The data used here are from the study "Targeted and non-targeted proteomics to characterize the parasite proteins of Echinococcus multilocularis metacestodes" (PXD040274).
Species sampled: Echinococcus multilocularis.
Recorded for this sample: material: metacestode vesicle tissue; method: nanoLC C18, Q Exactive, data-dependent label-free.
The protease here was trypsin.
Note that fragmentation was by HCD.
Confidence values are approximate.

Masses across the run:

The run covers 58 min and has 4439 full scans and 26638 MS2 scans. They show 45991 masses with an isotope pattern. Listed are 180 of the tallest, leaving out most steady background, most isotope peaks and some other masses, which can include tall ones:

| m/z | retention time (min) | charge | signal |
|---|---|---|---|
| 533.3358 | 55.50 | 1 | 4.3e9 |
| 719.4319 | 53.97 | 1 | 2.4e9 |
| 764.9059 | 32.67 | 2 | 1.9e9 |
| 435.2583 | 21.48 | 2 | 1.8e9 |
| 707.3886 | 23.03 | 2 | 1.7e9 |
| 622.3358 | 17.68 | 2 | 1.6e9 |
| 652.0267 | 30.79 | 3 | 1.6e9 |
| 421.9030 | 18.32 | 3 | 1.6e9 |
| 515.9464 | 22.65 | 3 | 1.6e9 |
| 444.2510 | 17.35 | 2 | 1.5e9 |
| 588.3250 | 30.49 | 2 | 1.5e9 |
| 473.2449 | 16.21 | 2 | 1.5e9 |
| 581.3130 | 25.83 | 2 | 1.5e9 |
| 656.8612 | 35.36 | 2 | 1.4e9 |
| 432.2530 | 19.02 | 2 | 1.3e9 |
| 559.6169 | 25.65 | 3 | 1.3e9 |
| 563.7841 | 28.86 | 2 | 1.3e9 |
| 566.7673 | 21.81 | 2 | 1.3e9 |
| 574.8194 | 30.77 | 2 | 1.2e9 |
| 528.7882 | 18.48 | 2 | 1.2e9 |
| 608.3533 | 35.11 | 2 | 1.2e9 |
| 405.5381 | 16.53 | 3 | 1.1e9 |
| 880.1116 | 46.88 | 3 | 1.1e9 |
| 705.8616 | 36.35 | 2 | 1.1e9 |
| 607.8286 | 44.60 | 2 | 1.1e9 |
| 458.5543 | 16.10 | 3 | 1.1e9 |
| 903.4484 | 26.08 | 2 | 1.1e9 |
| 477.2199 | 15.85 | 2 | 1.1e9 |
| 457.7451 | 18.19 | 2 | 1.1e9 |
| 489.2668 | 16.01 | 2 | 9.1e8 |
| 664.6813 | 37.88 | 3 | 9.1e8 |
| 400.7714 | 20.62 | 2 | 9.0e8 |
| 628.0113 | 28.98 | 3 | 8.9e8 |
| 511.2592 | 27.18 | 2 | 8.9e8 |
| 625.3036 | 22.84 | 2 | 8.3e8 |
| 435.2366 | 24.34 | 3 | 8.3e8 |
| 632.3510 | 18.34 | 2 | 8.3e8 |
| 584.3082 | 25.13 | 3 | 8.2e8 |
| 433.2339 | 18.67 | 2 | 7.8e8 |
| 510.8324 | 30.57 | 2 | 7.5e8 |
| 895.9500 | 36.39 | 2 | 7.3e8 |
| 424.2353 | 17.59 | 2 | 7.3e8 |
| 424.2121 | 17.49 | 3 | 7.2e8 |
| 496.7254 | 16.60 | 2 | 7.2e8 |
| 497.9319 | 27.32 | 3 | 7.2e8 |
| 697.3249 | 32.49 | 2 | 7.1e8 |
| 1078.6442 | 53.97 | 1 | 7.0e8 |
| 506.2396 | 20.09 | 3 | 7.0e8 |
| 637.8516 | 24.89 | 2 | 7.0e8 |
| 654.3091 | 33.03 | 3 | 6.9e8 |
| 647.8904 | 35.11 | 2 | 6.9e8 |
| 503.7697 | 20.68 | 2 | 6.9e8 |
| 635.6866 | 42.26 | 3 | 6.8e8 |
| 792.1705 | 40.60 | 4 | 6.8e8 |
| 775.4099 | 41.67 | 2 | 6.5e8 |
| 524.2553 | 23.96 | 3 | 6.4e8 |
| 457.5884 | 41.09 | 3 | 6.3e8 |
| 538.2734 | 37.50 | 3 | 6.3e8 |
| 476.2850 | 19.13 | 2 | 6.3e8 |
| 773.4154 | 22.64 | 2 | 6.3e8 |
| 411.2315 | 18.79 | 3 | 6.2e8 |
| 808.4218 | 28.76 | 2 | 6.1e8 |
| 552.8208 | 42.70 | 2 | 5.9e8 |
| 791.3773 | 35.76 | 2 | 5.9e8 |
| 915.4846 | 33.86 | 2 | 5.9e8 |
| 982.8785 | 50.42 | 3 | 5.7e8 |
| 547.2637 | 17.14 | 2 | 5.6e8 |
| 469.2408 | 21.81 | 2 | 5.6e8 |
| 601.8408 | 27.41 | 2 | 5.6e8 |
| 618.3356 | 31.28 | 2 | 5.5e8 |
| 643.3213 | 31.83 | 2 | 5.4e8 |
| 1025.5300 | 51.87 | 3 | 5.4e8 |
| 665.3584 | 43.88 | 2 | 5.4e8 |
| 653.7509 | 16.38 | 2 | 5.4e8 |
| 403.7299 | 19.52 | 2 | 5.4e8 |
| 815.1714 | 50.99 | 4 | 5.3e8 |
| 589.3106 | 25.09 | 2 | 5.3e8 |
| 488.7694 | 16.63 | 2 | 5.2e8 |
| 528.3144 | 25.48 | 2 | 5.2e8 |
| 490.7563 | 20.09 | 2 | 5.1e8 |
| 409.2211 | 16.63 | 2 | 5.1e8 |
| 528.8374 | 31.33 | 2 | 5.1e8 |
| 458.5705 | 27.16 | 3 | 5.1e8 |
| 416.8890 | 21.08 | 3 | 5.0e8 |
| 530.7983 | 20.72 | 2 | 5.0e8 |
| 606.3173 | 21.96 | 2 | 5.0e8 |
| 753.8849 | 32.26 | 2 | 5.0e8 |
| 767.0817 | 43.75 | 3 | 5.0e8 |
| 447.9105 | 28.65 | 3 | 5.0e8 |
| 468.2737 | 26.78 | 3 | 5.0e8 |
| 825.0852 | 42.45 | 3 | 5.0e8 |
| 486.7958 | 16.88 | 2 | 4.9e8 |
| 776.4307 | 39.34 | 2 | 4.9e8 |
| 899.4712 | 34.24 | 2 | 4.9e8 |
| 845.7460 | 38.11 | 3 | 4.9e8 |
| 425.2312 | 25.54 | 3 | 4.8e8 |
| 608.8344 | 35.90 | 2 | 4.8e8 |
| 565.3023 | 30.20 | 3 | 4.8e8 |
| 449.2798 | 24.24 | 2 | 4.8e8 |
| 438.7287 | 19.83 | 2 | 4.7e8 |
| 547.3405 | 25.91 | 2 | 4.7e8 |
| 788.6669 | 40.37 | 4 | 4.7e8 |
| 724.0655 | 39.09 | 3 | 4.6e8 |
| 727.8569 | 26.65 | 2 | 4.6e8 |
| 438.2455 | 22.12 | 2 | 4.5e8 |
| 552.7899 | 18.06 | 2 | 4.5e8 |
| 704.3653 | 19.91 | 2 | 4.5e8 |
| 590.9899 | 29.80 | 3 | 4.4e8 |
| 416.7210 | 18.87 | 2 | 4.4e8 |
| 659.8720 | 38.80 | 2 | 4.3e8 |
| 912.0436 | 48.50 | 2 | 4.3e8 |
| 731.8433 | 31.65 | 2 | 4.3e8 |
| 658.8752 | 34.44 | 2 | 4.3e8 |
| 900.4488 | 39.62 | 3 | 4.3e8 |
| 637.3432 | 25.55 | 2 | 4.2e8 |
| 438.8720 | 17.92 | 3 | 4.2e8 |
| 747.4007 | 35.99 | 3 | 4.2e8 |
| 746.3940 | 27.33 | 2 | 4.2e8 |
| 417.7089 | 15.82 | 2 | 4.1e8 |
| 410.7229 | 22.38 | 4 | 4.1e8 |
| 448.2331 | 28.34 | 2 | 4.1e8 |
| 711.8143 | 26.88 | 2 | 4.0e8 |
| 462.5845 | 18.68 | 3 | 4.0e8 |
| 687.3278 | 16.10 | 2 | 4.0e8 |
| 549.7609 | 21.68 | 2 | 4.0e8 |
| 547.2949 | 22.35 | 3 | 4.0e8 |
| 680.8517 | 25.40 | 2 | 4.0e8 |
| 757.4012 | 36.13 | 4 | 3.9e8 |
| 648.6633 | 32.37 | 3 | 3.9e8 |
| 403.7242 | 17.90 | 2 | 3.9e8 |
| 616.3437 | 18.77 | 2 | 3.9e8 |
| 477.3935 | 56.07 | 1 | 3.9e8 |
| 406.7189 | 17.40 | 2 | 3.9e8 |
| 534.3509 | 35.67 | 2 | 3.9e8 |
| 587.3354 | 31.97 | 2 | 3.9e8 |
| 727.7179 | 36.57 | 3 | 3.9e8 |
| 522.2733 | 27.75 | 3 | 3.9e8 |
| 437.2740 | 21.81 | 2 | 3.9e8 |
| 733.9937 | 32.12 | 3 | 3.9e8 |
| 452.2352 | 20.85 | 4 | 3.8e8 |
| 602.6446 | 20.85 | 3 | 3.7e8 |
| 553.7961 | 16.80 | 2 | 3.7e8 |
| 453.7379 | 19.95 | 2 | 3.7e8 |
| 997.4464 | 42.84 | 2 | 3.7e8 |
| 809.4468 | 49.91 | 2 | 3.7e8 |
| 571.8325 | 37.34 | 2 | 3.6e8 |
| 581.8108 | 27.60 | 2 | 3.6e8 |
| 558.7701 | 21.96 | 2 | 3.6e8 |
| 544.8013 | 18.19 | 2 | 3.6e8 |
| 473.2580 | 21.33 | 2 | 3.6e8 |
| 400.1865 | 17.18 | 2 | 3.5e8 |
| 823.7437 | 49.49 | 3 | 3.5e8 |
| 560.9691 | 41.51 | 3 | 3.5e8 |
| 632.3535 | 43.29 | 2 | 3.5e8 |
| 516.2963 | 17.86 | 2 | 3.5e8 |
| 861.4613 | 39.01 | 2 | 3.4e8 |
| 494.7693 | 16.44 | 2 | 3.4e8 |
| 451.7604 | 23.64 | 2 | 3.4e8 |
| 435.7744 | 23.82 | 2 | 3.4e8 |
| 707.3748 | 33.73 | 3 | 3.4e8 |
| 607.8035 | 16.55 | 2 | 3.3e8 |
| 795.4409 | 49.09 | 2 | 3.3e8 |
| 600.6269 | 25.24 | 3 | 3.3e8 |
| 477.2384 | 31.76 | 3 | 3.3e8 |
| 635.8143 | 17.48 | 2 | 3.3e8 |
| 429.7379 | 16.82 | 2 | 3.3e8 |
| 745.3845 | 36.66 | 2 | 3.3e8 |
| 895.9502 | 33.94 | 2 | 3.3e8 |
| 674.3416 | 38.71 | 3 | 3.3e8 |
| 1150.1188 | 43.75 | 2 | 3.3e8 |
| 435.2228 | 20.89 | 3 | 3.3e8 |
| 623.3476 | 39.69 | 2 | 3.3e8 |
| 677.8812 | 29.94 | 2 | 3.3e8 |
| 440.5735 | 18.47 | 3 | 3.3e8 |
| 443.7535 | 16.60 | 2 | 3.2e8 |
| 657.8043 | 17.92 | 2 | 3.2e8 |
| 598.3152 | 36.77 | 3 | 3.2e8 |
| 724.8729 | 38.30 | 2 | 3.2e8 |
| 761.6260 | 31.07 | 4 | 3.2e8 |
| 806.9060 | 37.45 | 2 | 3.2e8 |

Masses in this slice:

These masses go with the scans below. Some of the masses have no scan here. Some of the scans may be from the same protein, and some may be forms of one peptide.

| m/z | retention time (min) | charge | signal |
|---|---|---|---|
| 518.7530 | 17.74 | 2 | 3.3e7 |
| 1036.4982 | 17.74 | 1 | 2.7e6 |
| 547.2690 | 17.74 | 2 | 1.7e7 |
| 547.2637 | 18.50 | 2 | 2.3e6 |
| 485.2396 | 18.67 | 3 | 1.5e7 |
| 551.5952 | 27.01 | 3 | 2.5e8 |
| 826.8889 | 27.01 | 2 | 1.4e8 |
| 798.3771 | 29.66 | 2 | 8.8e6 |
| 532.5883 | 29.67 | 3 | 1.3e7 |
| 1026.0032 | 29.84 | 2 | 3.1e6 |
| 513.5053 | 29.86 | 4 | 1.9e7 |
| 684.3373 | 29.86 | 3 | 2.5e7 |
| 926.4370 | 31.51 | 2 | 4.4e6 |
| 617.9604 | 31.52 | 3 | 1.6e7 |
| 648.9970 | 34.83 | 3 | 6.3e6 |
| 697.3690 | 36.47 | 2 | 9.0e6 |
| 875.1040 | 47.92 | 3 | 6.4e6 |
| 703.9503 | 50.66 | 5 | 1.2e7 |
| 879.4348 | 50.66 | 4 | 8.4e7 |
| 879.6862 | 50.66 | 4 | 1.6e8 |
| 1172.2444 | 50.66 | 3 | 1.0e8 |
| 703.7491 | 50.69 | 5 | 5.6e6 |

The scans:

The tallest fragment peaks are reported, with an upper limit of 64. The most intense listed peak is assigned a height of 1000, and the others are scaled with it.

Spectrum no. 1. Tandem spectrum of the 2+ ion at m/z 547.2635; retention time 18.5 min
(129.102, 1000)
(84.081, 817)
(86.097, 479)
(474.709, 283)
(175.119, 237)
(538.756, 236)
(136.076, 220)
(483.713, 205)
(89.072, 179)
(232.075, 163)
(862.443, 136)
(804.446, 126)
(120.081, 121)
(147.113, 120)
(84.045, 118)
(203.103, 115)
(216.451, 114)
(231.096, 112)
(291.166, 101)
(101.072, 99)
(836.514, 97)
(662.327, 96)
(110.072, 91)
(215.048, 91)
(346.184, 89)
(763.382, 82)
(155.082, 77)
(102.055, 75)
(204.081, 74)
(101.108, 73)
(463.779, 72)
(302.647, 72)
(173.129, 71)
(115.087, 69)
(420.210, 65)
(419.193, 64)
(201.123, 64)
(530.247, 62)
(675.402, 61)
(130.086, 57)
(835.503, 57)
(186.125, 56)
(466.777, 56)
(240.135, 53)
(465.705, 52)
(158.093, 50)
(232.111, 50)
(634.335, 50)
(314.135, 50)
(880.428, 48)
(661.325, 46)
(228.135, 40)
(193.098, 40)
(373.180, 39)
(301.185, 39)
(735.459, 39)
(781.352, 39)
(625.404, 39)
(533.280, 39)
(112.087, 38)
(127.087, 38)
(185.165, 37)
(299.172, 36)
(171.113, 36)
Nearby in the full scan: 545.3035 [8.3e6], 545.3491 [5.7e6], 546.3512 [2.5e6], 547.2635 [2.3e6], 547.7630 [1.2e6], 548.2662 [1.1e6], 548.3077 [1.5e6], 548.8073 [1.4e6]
Likeliest peptide: AC[Carbamidomethyl]VETIESGK
Confidence in the match: firm
Matched peaks:
84.045	imm E-H2O
84.081	imm K-NH3
86.097	imm L/I
101.108	imm K
102.055	imm E
129.102	y1-H2O
130.086	y1-NH3
147.113	y1
186.125	y2-H2O
204.081	a2
232.075	b2
291.166	y3
420.210	y4
538.756	p-NH3++
634.335	y6
763.382	y7
862.443	y8

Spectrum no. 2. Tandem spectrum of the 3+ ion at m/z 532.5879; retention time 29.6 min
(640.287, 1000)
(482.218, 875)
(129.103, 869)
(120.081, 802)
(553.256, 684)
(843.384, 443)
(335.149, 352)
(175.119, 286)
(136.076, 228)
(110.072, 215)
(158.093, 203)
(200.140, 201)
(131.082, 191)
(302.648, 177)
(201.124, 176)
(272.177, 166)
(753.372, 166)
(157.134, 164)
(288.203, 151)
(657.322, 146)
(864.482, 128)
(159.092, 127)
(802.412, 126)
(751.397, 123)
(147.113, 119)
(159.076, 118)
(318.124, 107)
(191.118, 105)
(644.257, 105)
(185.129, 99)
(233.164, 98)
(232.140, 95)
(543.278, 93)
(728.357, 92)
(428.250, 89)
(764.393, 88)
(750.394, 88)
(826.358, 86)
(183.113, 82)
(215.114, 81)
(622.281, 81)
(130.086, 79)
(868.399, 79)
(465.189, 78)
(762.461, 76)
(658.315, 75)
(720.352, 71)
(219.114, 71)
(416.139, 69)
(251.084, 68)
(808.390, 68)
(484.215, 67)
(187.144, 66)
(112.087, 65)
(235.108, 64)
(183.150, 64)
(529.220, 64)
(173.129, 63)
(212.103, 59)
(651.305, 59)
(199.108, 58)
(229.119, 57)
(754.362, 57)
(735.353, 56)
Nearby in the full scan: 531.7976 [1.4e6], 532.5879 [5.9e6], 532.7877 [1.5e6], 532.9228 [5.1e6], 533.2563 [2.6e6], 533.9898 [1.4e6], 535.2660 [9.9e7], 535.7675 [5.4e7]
Likeliest peptide: AKLDDNADLSAFCGR
Confidence in the match: firm
Matched peaks:
112.087	imm R-NH3
120.081	imm F
131.082	internal SA-CO
158.093	y1-NH3
159.076	internal SA
173.129	internal LS-CO
175.119	y1
183.113	b2-NH3
191.118	internal AF-CO
200.140	b2
201.124	internal LS
215.114	y2-NH3
219.114	internal AF
229.119	internal LD
232.140	y2
251.084	internal FC
318.124	y3-NH3
335.149	y3
416.139	internal DDNA
428.250	b4
465.189	y4-NH3
482.218	y4
543.278	b5
553.256	y5
622.281	y6-H2O
640.287	y6
657.322	b6
728.357	b7
753.372	y7
826.358	b8-NH3
843.384	b8
868.399	y8

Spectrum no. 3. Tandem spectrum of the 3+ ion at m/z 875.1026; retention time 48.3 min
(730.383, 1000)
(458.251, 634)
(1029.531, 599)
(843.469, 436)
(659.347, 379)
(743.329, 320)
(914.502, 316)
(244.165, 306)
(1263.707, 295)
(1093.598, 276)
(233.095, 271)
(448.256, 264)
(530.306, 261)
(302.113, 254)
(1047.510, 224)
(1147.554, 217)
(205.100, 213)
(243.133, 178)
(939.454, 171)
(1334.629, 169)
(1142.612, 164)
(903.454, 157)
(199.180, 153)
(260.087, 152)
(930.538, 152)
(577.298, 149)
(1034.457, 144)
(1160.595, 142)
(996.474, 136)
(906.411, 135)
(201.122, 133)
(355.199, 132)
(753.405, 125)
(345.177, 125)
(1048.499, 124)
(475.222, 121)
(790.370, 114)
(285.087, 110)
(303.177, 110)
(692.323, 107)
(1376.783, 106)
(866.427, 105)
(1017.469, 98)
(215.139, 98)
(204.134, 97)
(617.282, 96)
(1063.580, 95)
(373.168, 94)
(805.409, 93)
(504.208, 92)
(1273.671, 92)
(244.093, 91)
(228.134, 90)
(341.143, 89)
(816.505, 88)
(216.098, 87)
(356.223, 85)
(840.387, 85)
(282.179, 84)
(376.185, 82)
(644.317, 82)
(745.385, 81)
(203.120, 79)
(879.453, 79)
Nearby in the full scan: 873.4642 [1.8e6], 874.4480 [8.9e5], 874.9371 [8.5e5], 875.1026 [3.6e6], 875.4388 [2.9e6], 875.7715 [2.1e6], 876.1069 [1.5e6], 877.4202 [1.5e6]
Likeliest peptide: SAKPDQYLNTTDFLDAIAENLQR
Confidence in the match: firm
Matched peaks:
303.177	y2
341.143	internal PDQ
376.185	internal DFL
504.208	internal PDQY
530.306	y4
659.347	y5
730.383	y6
790.370	b7
843.469	y7
903.454	b8
914.502	y8
1029.531	y9
1047.510	b19++
1142.612	y10
1334.629	b12

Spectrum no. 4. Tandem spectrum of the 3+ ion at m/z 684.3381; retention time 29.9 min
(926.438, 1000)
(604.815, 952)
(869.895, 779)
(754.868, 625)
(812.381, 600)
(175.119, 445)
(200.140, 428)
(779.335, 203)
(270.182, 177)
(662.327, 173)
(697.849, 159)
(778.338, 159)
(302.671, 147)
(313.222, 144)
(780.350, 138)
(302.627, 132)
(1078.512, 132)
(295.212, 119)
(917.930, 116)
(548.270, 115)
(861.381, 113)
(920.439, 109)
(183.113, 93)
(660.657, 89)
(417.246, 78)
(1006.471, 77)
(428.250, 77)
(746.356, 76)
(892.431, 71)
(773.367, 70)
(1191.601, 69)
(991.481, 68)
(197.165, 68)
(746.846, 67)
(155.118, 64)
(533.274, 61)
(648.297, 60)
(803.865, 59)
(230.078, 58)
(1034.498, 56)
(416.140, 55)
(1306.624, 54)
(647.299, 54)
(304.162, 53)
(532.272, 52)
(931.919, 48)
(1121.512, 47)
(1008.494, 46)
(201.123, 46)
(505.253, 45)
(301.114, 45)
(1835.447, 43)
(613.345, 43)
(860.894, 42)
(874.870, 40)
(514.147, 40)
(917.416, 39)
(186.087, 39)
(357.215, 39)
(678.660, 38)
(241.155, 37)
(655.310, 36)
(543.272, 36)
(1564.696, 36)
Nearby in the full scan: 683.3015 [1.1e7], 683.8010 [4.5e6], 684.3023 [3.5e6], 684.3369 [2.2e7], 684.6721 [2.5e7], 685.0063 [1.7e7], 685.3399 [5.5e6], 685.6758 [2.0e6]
Compared with scan 2, this peptide measures about 455.25 Da heavier. Recurring here: scan 2's b2, b4, b5 and y1.
Likeliest peptide: AKLDDNADLSAFC[Carbamidomethyl]GRLER
Confidence in the match: firm
Matched peaks:
175.119	y1
183.113	b2-NH3
186.087	internal NA
200.140	b2
201.123	internal LS
230.078	internal DN
295.212	b3-H2O
301.114	internal DNA
304.162	y2
313.222	b3
357.215	internal KLD
416.140	internal DDNA
417.246	y3
428.250	b4
543.272	b5
548.270	y9++
604.815	y10++
613.345	y5-NH3
660.657	y17+++
662.327	y11++
678.660	p-NH3+++
697.849	y12++
746.356	y13-NH3++
754.868	y13++
773.367	y6-NH3
803.865	y14-NH3++
812.381	y14++
860.894	y15-H2O++
861.381	y15-NH3++
869.895	y15++
917.930	y16-NH3++
920.439	y7-NH3
926.438	y16++
991.481	y8-NH3
1078.512	y9-NH3
1191.601	y10-NH3
1306.624	y11-NH3

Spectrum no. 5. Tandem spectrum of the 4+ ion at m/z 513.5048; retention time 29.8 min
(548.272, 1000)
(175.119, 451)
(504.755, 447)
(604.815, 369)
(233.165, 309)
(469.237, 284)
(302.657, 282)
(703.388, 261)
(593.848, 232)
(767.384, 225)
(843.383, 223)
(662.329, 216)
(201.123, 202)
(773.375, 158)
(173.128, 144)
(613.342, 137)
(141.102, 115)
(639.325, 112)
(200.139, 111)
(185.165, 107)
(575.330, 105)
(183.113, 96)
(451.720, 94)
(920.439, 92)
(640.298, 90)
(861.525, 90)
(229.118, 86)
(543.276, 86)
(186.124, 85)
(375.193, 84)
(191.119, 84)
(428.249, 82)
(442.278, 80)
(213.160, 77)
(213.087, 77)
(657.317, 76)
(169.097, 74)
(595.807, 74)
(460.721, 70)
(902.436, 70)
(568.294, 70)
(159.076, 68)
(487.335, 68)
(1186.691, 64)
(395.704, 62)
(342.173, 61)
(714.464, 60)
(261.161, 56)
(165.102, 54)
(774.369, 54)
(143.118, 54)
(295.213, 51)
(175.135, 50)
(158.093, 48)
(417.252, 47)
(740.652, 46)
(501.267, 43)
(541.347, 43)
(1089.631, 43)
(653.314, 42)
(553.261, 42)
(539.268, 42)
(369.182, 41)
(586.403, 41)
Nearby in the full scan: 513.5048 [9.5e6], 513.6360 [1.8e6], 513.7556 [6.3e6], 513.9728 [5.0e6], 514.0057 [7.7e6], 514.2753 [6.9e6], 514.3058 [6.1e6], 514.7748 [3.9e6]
Same neutral mass as scan 4, at another charge and at about the same time. Shared peaks include scan 4's b2, b4, b5, y1, y3, y9++, y10++ and y11++.
Likeliest peptide: AKLDDNADLSAFC[Carbamidomethyl]GRLER
Confidence in the match: firm
Matched peaks:
158.093	y1-NH3
159.076	internal SA
173.128	internal LS-CO
175.119	y1
183.113	b2-NH3
200.139	b2
201.123	internal LS
229.118	internal LD
295.213	b3-H2O
395.704	y6++
417.252	y3
428.249	b4
460.721	y7-NH3++
469.237	y7++
504.755	y8++
539.268	y9-H2O++
543.276	b5
548.272	y9++
595.807	y10-H2O++
604.815	y10++
613.342	y5-NH3
640.298	b6-NH3
653.314	y11-H2O++
657.317	b6
662.329	y11++
773.375	y6-NH3
843.383	b8
920.439	y7-NH3

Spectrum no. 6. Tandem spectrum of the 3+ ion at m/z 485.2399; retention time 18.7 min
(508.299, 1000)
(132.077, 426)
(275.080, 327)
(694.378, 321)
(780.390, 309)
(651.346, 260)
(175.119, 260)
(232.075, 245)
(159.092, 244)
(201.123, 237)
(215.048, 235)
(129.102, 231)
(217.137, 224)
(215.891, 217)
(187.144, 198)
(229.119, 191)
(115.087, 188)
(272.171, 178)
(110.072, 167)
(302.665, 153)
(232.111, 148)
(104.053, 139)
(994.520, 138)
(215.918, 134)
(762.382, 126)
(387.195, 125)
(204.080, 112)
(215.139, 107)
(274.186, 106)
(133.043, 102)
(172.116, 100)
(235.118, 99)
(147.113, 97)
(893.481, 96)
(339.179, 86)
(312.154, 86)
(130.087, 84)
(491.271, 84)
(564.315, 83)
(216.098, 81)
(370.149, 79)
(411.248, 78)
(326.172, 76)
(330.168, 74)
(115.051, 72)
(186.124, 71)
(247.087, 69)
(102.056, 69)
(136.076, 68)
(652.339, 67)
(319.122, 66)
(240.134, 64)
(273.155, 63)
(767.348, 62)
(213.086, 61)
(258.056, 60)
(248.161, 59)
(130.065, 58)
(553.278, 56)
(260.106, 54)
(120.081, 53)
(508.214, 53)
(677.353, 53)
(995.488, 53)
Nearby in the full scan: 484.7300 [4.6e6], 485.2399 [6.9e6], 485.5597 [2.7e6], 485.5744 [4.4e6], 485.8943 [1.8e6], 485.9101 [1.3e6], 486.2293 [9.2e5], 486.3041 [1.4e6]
Relative to scan 1, this peptide measures about 360.19 Da heavier. Shared peaks include that scan's b2 and y1. Shifted by that mass: that scan's y3 to 651.346 (y6 here), y4 to 780.390 (y7 here), y6 to 994.520 (y9 here).
Likeliest peptide: AC[Carbamidomethyl]VETIESGKMTK
Confidence in the match: firm
Matched peaks:
102.056	imm E
104.053	imm M
129.102	y1-H2O
130.087	y1-NH3
133.043	imm C(cam)
147.113	y1
204.080	a2
232.075	b2
248.161	y2
273.155	internal SGK
312.154	internal VET-H2O
326.172	y6++
330.168	internal VET
553.278	y10-H2O++
564.315	y5
651.346	y6
762.382	y7-H2O
780.390	y7
893.481	y8
994.520	y9

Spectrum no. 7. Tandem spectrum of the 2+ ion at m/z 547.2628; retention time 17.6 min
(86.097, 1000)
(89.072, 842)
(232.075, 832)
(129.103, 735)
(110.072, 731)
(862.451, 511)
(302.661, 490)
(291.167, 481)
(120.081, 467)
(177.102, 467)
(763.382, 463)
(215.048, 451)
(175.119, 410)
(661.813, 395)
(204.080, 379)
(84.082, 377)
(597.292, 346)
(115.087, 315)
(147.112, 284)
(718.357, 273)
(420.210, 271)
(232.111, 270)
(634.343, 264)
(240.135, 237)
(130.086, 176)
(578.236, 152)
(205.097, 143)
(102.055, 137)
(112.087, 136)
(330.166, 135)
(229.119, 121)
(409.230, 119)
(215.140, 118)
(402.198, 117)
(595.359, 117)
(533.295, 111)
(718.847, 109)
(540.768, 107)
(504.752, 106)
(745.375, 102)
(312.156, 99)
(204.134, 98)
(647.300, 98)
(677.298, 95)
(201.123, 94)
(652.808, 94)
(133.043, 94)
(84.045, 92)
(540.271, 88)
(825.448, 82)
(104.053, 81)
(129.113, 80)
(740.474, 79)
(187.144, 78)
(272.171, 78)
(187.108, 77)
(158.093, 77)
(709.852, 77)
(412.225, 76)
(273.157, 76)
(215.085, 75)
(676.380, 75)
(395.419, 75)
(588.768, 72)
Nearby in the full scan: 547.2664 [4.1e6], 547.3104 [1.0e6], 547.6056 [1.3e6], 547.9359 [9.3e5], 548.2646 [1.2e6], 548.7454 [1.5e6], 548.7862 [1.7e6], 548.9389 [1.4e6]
Same precursor as scan 1. Recurring here: scan 1's b2, y1, y3, y4, y6, y7 and y8.
Likeliest peptide: AC[Carbamidomethyl]VETIESGK
Confidence in the match: firm
Matched peaks:
84.045	imm E-H2O
84.082	imm K-NH3
86.097	imm L/I
102.055	imm E
129.103	y1-H2O
130.086	y1-NH3
133.043	imm C(cam)
147.112	y1
187.108	y2-NH3
204.080	a2
204.134	y2
232.075	b2
273.157	y3-H2O
291.167	y3
312.156	internal VET-H2O
330.166	internal VET
402.198	y4-H2O
420.210	y4
533.295	y5
634.343	y6
745.375	y7-H2O
763.382	y7
862.451	y8

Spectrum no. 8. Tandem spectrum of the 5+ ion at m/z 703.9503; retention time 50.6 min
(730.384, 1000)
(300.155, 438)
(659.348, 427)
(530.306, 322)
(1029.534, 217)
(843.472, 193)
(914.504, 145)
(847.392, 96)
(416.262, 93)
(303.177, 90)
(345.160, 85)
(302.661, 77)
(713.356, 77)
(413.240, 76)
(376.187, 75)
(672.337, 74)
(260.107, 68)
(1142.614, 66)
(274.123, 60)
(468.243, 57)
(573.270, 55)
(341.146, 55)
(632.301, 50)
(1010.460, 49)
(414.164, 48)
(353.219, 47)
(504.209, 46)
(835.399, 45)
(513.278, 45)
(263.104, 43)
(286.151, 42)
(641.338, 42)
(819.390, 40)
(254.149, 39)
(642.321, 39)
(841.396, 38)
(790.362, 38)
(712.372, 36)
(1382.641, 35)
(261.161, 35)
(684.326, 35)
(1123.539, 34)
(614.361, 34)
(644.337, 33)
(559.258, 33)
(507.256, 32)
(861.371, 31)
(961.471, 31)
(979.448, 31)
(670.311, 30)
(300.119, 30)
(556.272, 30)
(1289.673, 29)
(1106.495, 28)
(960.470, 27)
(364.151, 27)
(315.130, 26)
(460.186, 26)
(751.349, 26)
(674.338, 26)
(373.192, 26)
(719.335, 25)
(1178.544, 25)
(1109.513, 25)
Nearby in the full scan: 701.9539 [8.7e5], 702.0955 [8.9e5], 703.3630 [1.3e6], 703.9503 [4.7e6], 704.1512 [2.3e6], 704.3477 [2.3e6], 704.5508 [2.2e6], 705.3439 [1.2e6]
Likeliest peptide: DLALC[Carbamidomethyl]VYGSAKPDQYLNTTDFLDAIAENLQR selected as M+1
Confidence in the match: good
Matched peaks:
260.107	internal C[Carbamidomethyl]V
261.161	internal FL
263.104	internal DF
274.123	internal LC[Carbamidomethyl]
286.151	y2-NH3
300.155	b3
303.177	y2
315.130	internal AEN
341.146	internal PDQ
345.160	internal ALC[Carbamidomethyl]
364.151	internal TDF
373.192	internal LC[Carbamidomethyl]V
376.187	internal DFL
413.240	b4
416.262	y3
504.209	internal PDQY
513.278	y4-NH3
530.306	y4
573.270	b5
641.338	y5-H2O
642.321	y5-NH3
659.348	y5
672.337	b6
712.372	y6-H2O
713.356	y6-NH3
730.384	y6
751.349	b14-NH3++
835.399	b7
841.396	b15++
843.472	y7
914.504	y8
979.448	b9
1029.534	y9
1142.614	y10
1178.544	b21-NH3++
1289.673	y11

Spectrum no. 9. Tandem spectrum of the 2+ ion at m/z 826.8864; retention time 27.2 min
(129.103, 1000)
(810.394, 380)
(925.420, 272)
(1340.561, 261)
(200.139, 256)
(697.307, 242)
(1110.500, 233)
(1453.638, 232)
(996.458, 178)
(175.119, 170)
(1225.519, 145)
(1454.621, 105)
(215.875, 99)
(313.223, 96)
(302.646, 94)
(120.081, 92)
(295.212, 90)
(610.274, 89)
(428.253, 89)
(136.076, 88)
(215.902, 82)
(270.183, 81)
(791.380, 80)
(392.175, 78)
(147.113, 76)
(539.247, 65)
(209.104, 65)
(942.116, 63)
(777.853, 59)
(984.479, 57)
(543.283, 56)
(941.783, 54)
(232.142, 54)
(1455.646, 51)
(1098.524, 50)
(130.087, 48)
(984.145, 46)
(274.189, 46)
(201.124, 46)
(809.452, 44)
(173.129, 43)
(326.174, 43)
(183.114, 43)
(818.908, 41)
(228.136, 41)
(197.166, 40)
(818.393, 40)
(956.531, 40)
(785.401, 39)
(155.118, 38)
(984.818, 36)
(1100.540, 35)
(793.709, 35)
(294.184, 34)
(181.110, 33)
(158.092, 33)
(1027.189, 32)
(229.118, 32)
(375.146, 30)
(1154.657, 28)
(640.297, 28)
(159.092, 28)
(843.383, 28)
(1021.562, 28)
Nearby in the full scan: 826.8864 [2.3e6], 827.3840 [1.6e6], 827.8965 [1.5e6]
Compared with scan 2, the neutral mass is about 57.02 Da heavier. Recurring here: scan 2's b2, b4, b5, b8, y1 and y2. Moved by the same mass: that scan's y3 to 392.175, y4 to 539.247, y5 to 610.274, y6 to 697.307, y7 to 810.394.
Likeliest peptide: AKLDDNADLSAFC[Carbamidomethyl]GR
Confidence in the match: firm
Matched peaks:
120.081	imm F
158.092	y1-NH3
173.129	internal LS-CO
175.119	y1
183.114	b2-NH3
200.139	b2
201.124	internal LS
229.118	internal LD
232.142	y2
295.212	b3-H2O
313.223	b3
375.146	y3-NH3
392.175	y3
428.253	b4
539.247	y4
543.283	b5
610.274	y5
640.297	b6-NH3
697.307	y6
791.380	y14++
810.394	y7
843.383	b8
925.420	y8
996.458	y9
1110.500	y10
1225.519	y11
1340.561	y12
1453.638	y13

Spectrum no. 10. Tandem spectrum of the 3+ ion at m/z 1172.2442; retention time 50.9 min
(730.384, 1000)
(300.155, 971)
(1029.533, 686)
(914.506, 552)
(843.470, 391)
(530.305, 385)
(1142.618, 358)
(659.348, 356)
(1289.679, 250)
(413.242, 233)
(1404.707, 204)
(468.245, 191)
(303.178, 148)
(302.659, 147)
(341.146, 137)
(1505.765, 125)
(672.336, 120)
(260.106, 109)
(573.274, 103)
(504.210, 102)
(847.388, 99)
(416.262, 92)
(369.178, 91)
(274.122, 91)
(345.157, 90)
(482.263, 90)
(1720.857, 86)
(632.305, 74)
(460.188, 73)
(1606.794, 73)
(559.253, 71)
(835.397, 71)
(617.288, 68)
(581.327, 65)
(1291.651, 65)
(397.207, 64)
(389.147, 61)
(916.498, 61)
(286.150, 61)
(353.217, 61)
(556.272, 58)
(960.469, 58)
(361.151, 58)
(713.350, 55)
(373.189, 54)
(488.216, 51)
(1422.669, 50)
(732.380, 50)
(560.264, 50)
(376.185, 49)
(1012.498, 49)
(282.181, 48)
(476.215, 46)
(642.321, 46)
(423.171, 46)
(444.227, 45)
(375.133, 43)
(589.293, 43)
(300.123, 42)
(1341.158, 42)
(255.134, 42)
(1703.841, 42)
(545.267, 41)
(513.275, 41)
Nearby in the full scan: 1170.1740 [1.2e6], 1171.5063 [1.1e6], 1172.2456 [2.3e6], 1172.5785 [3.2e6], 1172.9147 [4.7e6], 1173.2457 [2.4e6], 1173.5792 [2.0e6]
Against scan 3, this peptide measures about 891.42 Da heavier. Shared peaks include that scan's y2, y4, y5, y6, y7, y8, y9 and y10.
Likeliest peptide: DLALC[Carbamidomethyl]VYGSAKPDQYLNTTDFLDAIAENLQR
Confidence in the match: firm
Matched peaks:
260.106	internal C[Carbamidomethyl]V
274.122	internal LC[Carbamidomethyl]
286.150	y2-NH3
300.155	b3
303.178	y2
341.146	internal PDQ
345.157	internal ALC[Carbamidomethyl]
373.189	internal LC[Carbamidomethyl]V
376.185	internal DFL
413.242	b4
416.262	y3
423.171	internal C[Carbamidomethyl]VY
444.227	internal ALC[Carbamidomethyl]V
504.210	internal PDQY
513.275	y4-NH3
530.305	y4
573.274	b5
642.321	y5-NH3
659.348	y5
672.336	b6
730.384	y6
835.397	b7
843.470	y7
914.506	y8
1012.498	y9-NH3
1029.533	y9
1142.618	y10
1289.679	y11
1404.707	y12
1505.765	y13
1606.794	y14
1703.841	y15-NH3
1720.857	y15

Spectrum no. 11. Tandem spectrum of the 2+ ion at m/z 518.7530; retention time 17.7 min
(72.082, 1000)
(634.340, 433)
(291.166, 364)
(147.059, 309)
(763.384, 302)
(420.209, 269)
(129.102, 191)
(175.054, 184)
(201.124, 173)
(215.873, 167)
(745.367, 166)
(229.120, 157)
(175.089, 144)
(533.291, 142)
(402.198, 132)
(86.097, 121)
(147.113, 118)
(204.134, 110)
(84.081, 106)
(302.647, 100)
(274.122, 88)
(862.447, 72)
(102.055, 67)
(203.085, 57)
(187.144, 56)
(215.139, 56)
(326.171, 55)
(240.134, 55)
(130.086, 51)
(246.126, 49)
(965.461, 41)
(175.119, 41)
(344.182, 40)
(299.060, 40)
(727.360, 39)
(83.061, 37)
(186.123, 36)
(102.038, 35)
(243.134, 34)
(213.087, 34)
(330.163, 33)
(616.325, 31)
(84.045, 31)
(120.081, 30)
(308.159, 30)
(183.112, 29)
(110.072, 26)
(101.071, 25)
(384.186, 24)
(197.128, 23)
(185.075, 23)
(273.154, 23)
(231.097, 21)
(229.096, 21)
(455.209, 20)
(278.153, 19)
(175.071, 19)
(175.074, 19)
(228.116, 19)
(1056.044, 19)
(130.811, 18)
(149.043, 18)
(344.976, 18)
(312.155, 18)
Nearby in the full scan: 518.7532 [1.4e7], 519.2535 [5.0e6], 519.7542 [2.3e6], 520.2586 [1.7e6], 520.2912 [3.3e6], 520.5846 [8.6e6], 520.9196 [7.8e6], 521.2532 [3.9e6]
Compared with scan 7, the neutral mass is about 57.02 Da lighter. Shared peaks include that scan's y1, y2, y3, y4, y5, y6, y7 and y8. Shifted by that mass: that scan's b2 to 175.054.
Likeliest peptide: ACVETIESGK
Confidence in the match: firm
Matched peaks:
72.082	imm V
84.045	imm E-H2O
84.081	imm K-NH3
86.097	imm L/I
102.055	imm E
129.102	y1-H2O
130.086	y1-NH3
147.059	a2
147.113	y1
175.054	b2
175.089	internal CV-CO
186.123	y2-H2O
187.144	internal TI-CO
197.128	internal TI-H2O
201.124	internal VE-CO
203.085	internal CV
204.134	y2
213.087	internal ET-H2O
215.139	internal TI
229.120	internal VE
231.097	internal ET
243.134	internal IE
246.126	a3
273.154	y3-H2O
274.122	b3
291.166	y3
312.155	internal VET-H2O
326.171	internal ETI-H2O
330.163	internal VET
344.182	internal ETI
402.198	y4-H2O
420.209	y4
533.291	y5
616.325	y6-H2O
634.340	y6
745.367	y7-H2O
763.384	y7
862.447	y8
965.461	y9

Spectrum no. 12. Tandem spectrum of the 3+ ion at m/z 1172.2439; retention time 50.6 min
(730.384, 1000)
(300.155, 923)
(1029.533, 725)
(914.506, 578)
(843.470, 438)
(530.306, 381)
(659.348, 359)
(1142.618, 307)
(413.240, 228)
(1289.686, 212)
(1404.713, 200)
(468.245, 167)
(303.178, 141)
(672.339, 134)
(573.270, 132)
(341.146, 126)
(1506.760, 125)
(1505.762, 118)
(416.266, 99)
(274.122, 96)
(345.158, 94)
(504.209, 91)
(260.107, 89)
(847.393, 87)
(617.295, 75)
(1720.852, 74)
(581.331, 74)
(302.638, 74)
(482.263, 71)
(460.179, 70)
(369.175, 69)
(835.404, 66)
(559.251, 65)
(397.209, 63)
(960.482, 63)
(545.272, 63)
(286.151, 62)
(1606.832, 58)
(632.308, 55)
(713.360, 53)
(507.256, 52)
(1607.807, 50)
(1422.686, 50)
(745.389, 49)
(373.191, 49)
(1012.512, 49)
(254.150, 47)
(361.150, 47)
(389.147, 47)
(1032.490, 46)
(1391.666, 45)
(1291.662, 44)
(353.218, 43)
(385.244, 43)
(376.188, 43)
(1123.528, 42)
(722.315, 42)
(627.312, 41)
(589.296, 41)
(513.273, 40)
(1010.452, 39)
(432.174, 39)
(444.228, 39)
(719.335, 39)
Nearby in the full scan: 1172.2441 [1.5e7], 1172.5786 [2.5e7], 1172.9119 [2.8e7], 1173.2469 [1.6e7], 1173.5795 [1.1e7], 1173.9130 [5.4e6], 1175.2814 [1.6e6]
The same precursor as scan 10 and at about the same time. The peaks in common include that scan's y7, y8, y9, y10, y11, y12, y13 and y15.
Likeliest peptide: DLALC[Carbamidomethyl]VYGSAKPDQYLNTTDFLDAIAENLQR
Confidence in the match: firm
Matched peaks:
260.107	internal C[Carbamidomethyl]V
274.122	internal LC[Carbamidomethyl]
286.151	y2-NH3
300.155	b3
303.178	y2
341.146	internal PDQ
345.158	internal ALC[Carbamidomethyl]
373.191	internal LC[Carbamidomethyl]V
376.188	internal DFL
385.244	a4
413.240	b4
416.266	y3
432.174	internal NTTD
444.228	internal ALC[Carbamidomethyl]V
504.209	internal PDQY
513.273	y4-NH3
530.306	y4
545.272	a5
573.270	b5
617.295	internal PDQYL
659.348	y5
672.339	b6
713.360	y6-NH3
730.384	y6
835.404	b7
843.470	y7
914.506	y8
1012.512	y9-NH3
1029.533	y9
1032.490	b10-H2O
1142.618	y10
1289.686	y11
1404.713	y12
1505.762	y13
1506.760	y13 isotope
1720.852	y15

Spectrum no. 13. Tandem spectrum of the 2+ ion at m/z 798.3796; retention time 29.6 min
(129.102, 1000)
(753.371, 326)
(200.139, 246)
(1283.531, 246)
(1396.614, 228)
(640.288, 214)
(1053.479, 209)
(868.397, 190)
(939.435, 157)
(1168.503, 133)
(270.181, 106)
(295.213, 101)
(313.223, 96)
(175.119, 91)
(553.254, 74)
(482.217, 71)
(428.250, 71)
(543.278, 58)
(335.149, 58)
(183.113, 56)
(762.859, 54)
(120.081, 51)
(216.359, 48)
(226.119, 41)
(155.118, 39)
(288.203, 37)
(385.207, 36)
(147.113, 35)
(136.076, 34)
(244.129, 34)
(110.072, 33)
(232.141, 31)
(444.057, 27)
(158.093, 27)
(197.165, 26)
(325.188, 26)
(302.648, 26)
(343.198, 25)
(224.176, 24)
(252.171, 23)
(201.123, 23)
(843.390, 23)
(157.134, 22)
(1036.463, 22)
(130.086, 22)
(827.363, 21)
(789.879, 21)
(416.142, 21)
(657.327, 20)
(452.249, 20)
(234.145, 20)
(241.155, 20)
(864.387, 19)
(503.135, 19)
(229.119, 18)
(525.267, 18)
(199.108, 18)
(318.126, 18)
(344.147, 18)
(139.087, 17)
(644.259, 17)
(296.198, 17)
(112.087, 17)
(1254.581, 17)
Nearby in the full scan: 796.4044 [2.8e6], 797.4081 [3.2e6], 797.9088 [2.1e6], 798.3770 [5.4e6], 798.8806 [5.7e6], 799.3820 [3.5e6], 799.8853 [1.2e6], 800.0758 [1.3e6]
The same neutral mass as scan 2, in a different charge state and at about the same time. Recurring here: that scan's y1, y2, y3, y4, y5, y6, y7 and y8.
Likeliest peptide: AKLDDNADLSAFCGR
Confidence in the match: firm
Matched peaks:
112.087	imm R-NH3
120.081	imm F
158.093	y1-NH3
175.119	y1
183.113	b2-NH3
200.139	b2
201.123	internal LS
229.119	internal LD
232.141	y2
295.213	b3-H2O
296.198	b3-NH3
313.223	b3
318.126	y3-NH3
335.149	y3
344.147	internal LDD
416.142	internal DDNA
428.250	b4
482.217	y4
525.267	b5-H2O
543.278	b5
553.254	y5
640.288	y6
753.371	y7
762.859	y14++
843.390	b8
868.397	y8
939.435	y9
1053.479	y10
1168.503	y11
1283.531	y12
1396.614	y13

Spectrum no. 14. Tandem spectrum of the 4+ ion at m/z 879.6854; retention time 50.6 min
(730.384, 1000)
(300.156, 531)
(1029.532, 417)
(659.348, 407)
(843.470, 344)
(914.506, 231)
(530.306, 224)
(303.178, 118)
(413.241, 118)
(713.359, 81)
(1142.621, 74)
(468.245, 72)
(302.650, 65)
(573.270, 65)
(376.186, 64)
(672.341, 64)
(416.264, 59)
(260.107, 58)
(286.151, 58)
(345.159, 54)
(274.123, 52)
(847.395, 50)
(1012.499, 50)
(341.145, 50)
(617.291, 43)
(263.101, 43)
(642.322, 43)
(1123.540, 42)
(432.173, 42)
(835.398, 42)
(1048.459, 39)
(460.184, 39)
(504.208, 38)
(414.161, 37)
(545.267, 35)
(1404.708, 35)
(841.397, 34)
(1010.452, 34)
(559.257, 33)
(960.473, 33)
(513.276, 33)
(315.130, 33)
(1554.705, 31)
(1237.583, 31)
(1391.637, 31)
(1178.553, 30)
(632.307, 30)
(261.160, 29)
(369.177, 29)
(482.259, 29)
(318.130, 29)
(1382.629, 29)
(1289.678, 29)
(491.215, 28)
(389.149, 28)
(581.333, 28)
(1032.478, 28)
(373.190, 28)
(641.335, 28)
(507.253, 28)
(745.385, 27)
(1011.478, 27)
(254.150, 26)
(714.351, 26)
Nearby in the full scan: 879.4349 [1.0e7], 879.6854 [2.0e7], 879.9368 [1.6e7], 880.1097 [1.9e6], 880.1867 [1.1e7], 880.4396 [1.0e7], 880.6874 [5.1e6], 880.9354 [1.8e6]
Likeliest peptide: DLALC[Carbamidomethyl]VYGSAKPDQYLNTTDFLDAIAENLQR selected as M+1
Confidence in the match: good
Matched peaks:
260.107	internal C[Carbamidomethyl]V
261.160	internal FL
263.101	internal DF
274.123	internal LC[Carbamidomethyl]
286.151	y2-NH3
300.156	b3
303.178	y2
315.130	internal AEN
318.130	internal TTD
341.145	internal PDQ
345.159	internal ALC[Carbamidomethyl]
373.190	internal LC[Carbamidomethyl]V
376.186	internal DFL
413.241	b4
416.264	y3
432.173	internal NTTD
491.215	internal DFLD
504.208	internal PDQY
513.276	y4-NH3
530.306	y4
573.270	b5
617.291	internal PDQYL
641.335	y5-H2O
642.322	y5-NH3
659.348	y5
672.341	b6
713.359	y6-NH3
730.384	y6
835.398	b7
841.397	b15++
843.470	y7
914.506	y8
1012.499	y9-NH3
1029.532	y9
1032.478	b10-H2O
1142.621	y10
1178.553	b21-NH3++
1289.678	y11
1404.708	y12

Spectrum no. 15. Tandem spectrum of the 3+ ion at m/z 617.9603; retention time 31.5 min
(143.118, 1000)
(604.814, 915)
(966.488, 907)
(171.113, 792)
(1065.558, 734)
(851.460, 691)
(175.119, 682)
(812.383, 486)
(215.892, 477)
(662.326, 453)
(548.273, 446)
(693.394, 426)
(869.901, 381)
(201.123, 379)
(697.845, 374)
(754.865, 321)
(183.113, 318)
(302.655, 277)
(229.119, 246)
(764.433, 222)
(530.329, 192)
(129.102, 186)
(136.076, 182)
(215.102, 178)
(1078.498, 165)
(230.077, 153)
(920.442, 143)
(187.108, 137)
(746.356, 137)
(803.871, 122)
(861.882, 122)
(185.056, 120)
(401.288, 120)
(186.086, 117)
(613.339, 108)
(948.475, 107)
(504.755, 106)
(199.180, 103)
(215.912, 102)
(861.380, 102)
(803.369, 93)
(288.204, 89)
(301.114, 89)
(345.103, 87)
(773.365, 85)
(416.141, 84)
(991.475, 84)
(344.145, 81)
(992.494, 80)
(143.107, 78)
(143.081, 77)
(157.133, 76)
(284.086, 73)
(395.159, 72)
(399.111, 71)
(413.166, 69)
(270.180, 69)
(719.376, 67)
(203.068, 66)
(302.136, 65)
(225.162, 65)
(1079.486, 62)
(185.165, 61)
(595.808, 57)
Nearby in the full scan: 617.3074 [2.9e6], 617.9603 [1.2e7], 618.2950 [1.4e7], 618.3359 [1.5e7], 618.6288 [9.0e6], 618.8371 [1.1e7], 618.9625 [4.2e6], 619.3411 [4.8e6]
Compared with scan 5, this peptide measures about 199.13 Da lighter. Shared peaks include scan 5's y1, y8++, y9++, y10++ and y11++. Moved by the same mass: that scan's b4 to 229.119 (b2 here), b5 to 344.145 (b3 here).
Likeliest peptide: LDDNADLSAFC[Carbamidomethyl]GRLER
Confidence in the match: firm
Matched peaks:
175.119	y1
201.123	a2
229.119	b2
301.114	internal DNA
344.145	b3
345.103	internal DDN
416.141	internal DDNA
504.755	y8++
548.273	y9++
595.808	y10-H2O++
604.814	y10++
613.339	y5-NH3
662.326	y11++
697.845	y12++
746.356	y13-NH3++
754.865	y13++
773.365	y6-NH3
803.369	y14-H2O++
803.871	y14-NH3++
812.383	y14++
861.380	y15-NH3++
861.882	y15-NH3++ isotope
869.901	y15++
920.442	y7-NH3
991.475	y8-NH3
1078.498	y9-NH3
Probable second peptide in the scan: AVVDSAYEIIR (2+), giving b2 171.113, b3 270.180, y2 288.204, y3 401.288, y4 530.329, y5 693.394, y6 764.433, y7 851.460, y8 966.488, y9 1065.558

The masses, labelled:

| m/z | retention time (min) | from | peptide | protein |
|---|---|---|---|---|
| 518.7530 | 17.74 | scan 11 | ACVETIESGK | Isocitrate dehydrogenase [NADP] (A0A068YDW6) |
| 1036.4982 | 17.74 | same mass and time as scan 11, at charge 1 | ACVETIESGK | Isocitrate dehydrogenase [NADP] (A0A068YDW6) |
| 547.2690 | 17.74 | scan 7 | AC[Carbamidomethyl]VETIESGK | Isocitrate dehydrogenase [NADP] (A0A068YDW6) |
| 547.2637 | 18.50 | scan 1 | AC[Carbamidomethyl]VETIESGK | Isocitrate dehydrogenase [NADP] (A0A068YDW6) |
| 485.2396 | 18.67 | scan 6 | AC[Carbamidomethyl]VETIESGKMTK | Isocitrate dehydrogenase [NADP] (A0A068YDW6) |
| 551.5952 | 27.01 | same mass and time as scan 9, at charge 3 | AKLDDNADLSAFC[Carbamidomethyl]GR | Isocitrate dehydrogenase [NADP] (A0A068YDW6) |
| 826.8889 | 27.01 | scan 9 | AKLDDNADLSAFC[Carbamidomethyl]GR | Isocitrate dehydrogenase [NADP] (A0A068YDW6) |
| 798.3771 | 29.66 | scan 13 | AKLDDNADLSAFCGR | Isocitrate dehydrogenase [NADP] (A0A068YDW6) |
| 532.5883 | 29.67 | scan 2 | AKLDDNADLSAFCGR | Isocitrate dehydrogenase [NADP] (A0A068YDW6) |
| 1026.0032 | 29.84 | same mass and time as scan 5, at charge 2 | AKLDDNADLSAFC[Carbamidomethyl]GRLER | Isocitrate dehydrogenase [NADP] (A0A068YDW6) |
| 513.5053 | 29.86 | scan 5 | AKLDDNADLSAFC[Carbamidomethyl]GRLER | Isocitrate dehydrogenase [NADP] (A0A068YDW6) |
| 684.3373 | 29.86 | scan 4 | AKLDDNADLSAFC[Carbamidomethyl]GRLER | Isocitrate dehydrogenase [NADP] (A0A068YDW6) |
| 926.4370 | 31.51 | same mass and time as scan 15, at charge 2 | LDDNADLSAFC[Carbamidomethyl]GRLER | Isocitrate dehydrogenase [NADP] (A0A068YDW6) |
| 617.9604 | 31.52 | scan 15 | LDDNADLSAFC[Carbamidomethyl]GRLER | Isocitrate dehydrogenase [NADP] (A0A068YDW6) |
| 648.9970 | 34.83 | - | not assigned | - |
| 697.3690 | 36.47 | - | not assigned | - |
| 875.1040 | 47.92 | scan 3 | SAKPDQYLNTTDFLDAIAENLQR | Isocitrate dehydrogenase [NADP] (A0A068YDW6) |
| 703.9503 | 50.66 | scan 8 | DLALC[Carbamidomethyl]VYGSAKPDQYLNTTDFLDAIAENLQR selected as M+1 | Isocitrate dehydrogenase [NADP] (A0A068YDW6) |
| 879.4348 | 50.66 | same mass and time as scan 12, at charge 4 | DLALC[Carbamidomethyl]VYGSAKPDQYLNTTDFLDAIAENLQR | Isocitrate dehydrogenase [NADP] (A0A068YDW6) |
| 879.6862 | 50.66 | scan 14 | DLALC[Carbamidomethyl]VYGSAKPDQYLNTTDFLDAIAENLQR selected as M+1 | Isocitrate dehydrogenase [NADP] (A0A068YDW6) |
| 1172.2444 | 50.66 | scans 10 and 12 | DLALC[Carbamidomethyl]VYGSAKPDQYLNTTDFLDAIAENLQR | Isocitrate dehydrogenase [NADP] (A0A068YDW6) |
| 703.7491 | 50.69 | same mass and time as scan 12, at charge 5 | DLALC[Carbamidomethyl]VYGSAKPDQYLNTTDFLDAIAENLQR | Isocitrate dehydrogenase [NADP] (A0A068YDW6) |

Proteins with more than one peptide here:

- Scans 1, 2, 3, 4, 5, 6, 7, 8, 9, 10, 11, 12, 13, 14 and 15: 7 peptides of Isocitrate dehydrogenase [NADP] (EmuJ_001068500, A0A068YDW6). These scans cover residues 354-415 of its 419 residues.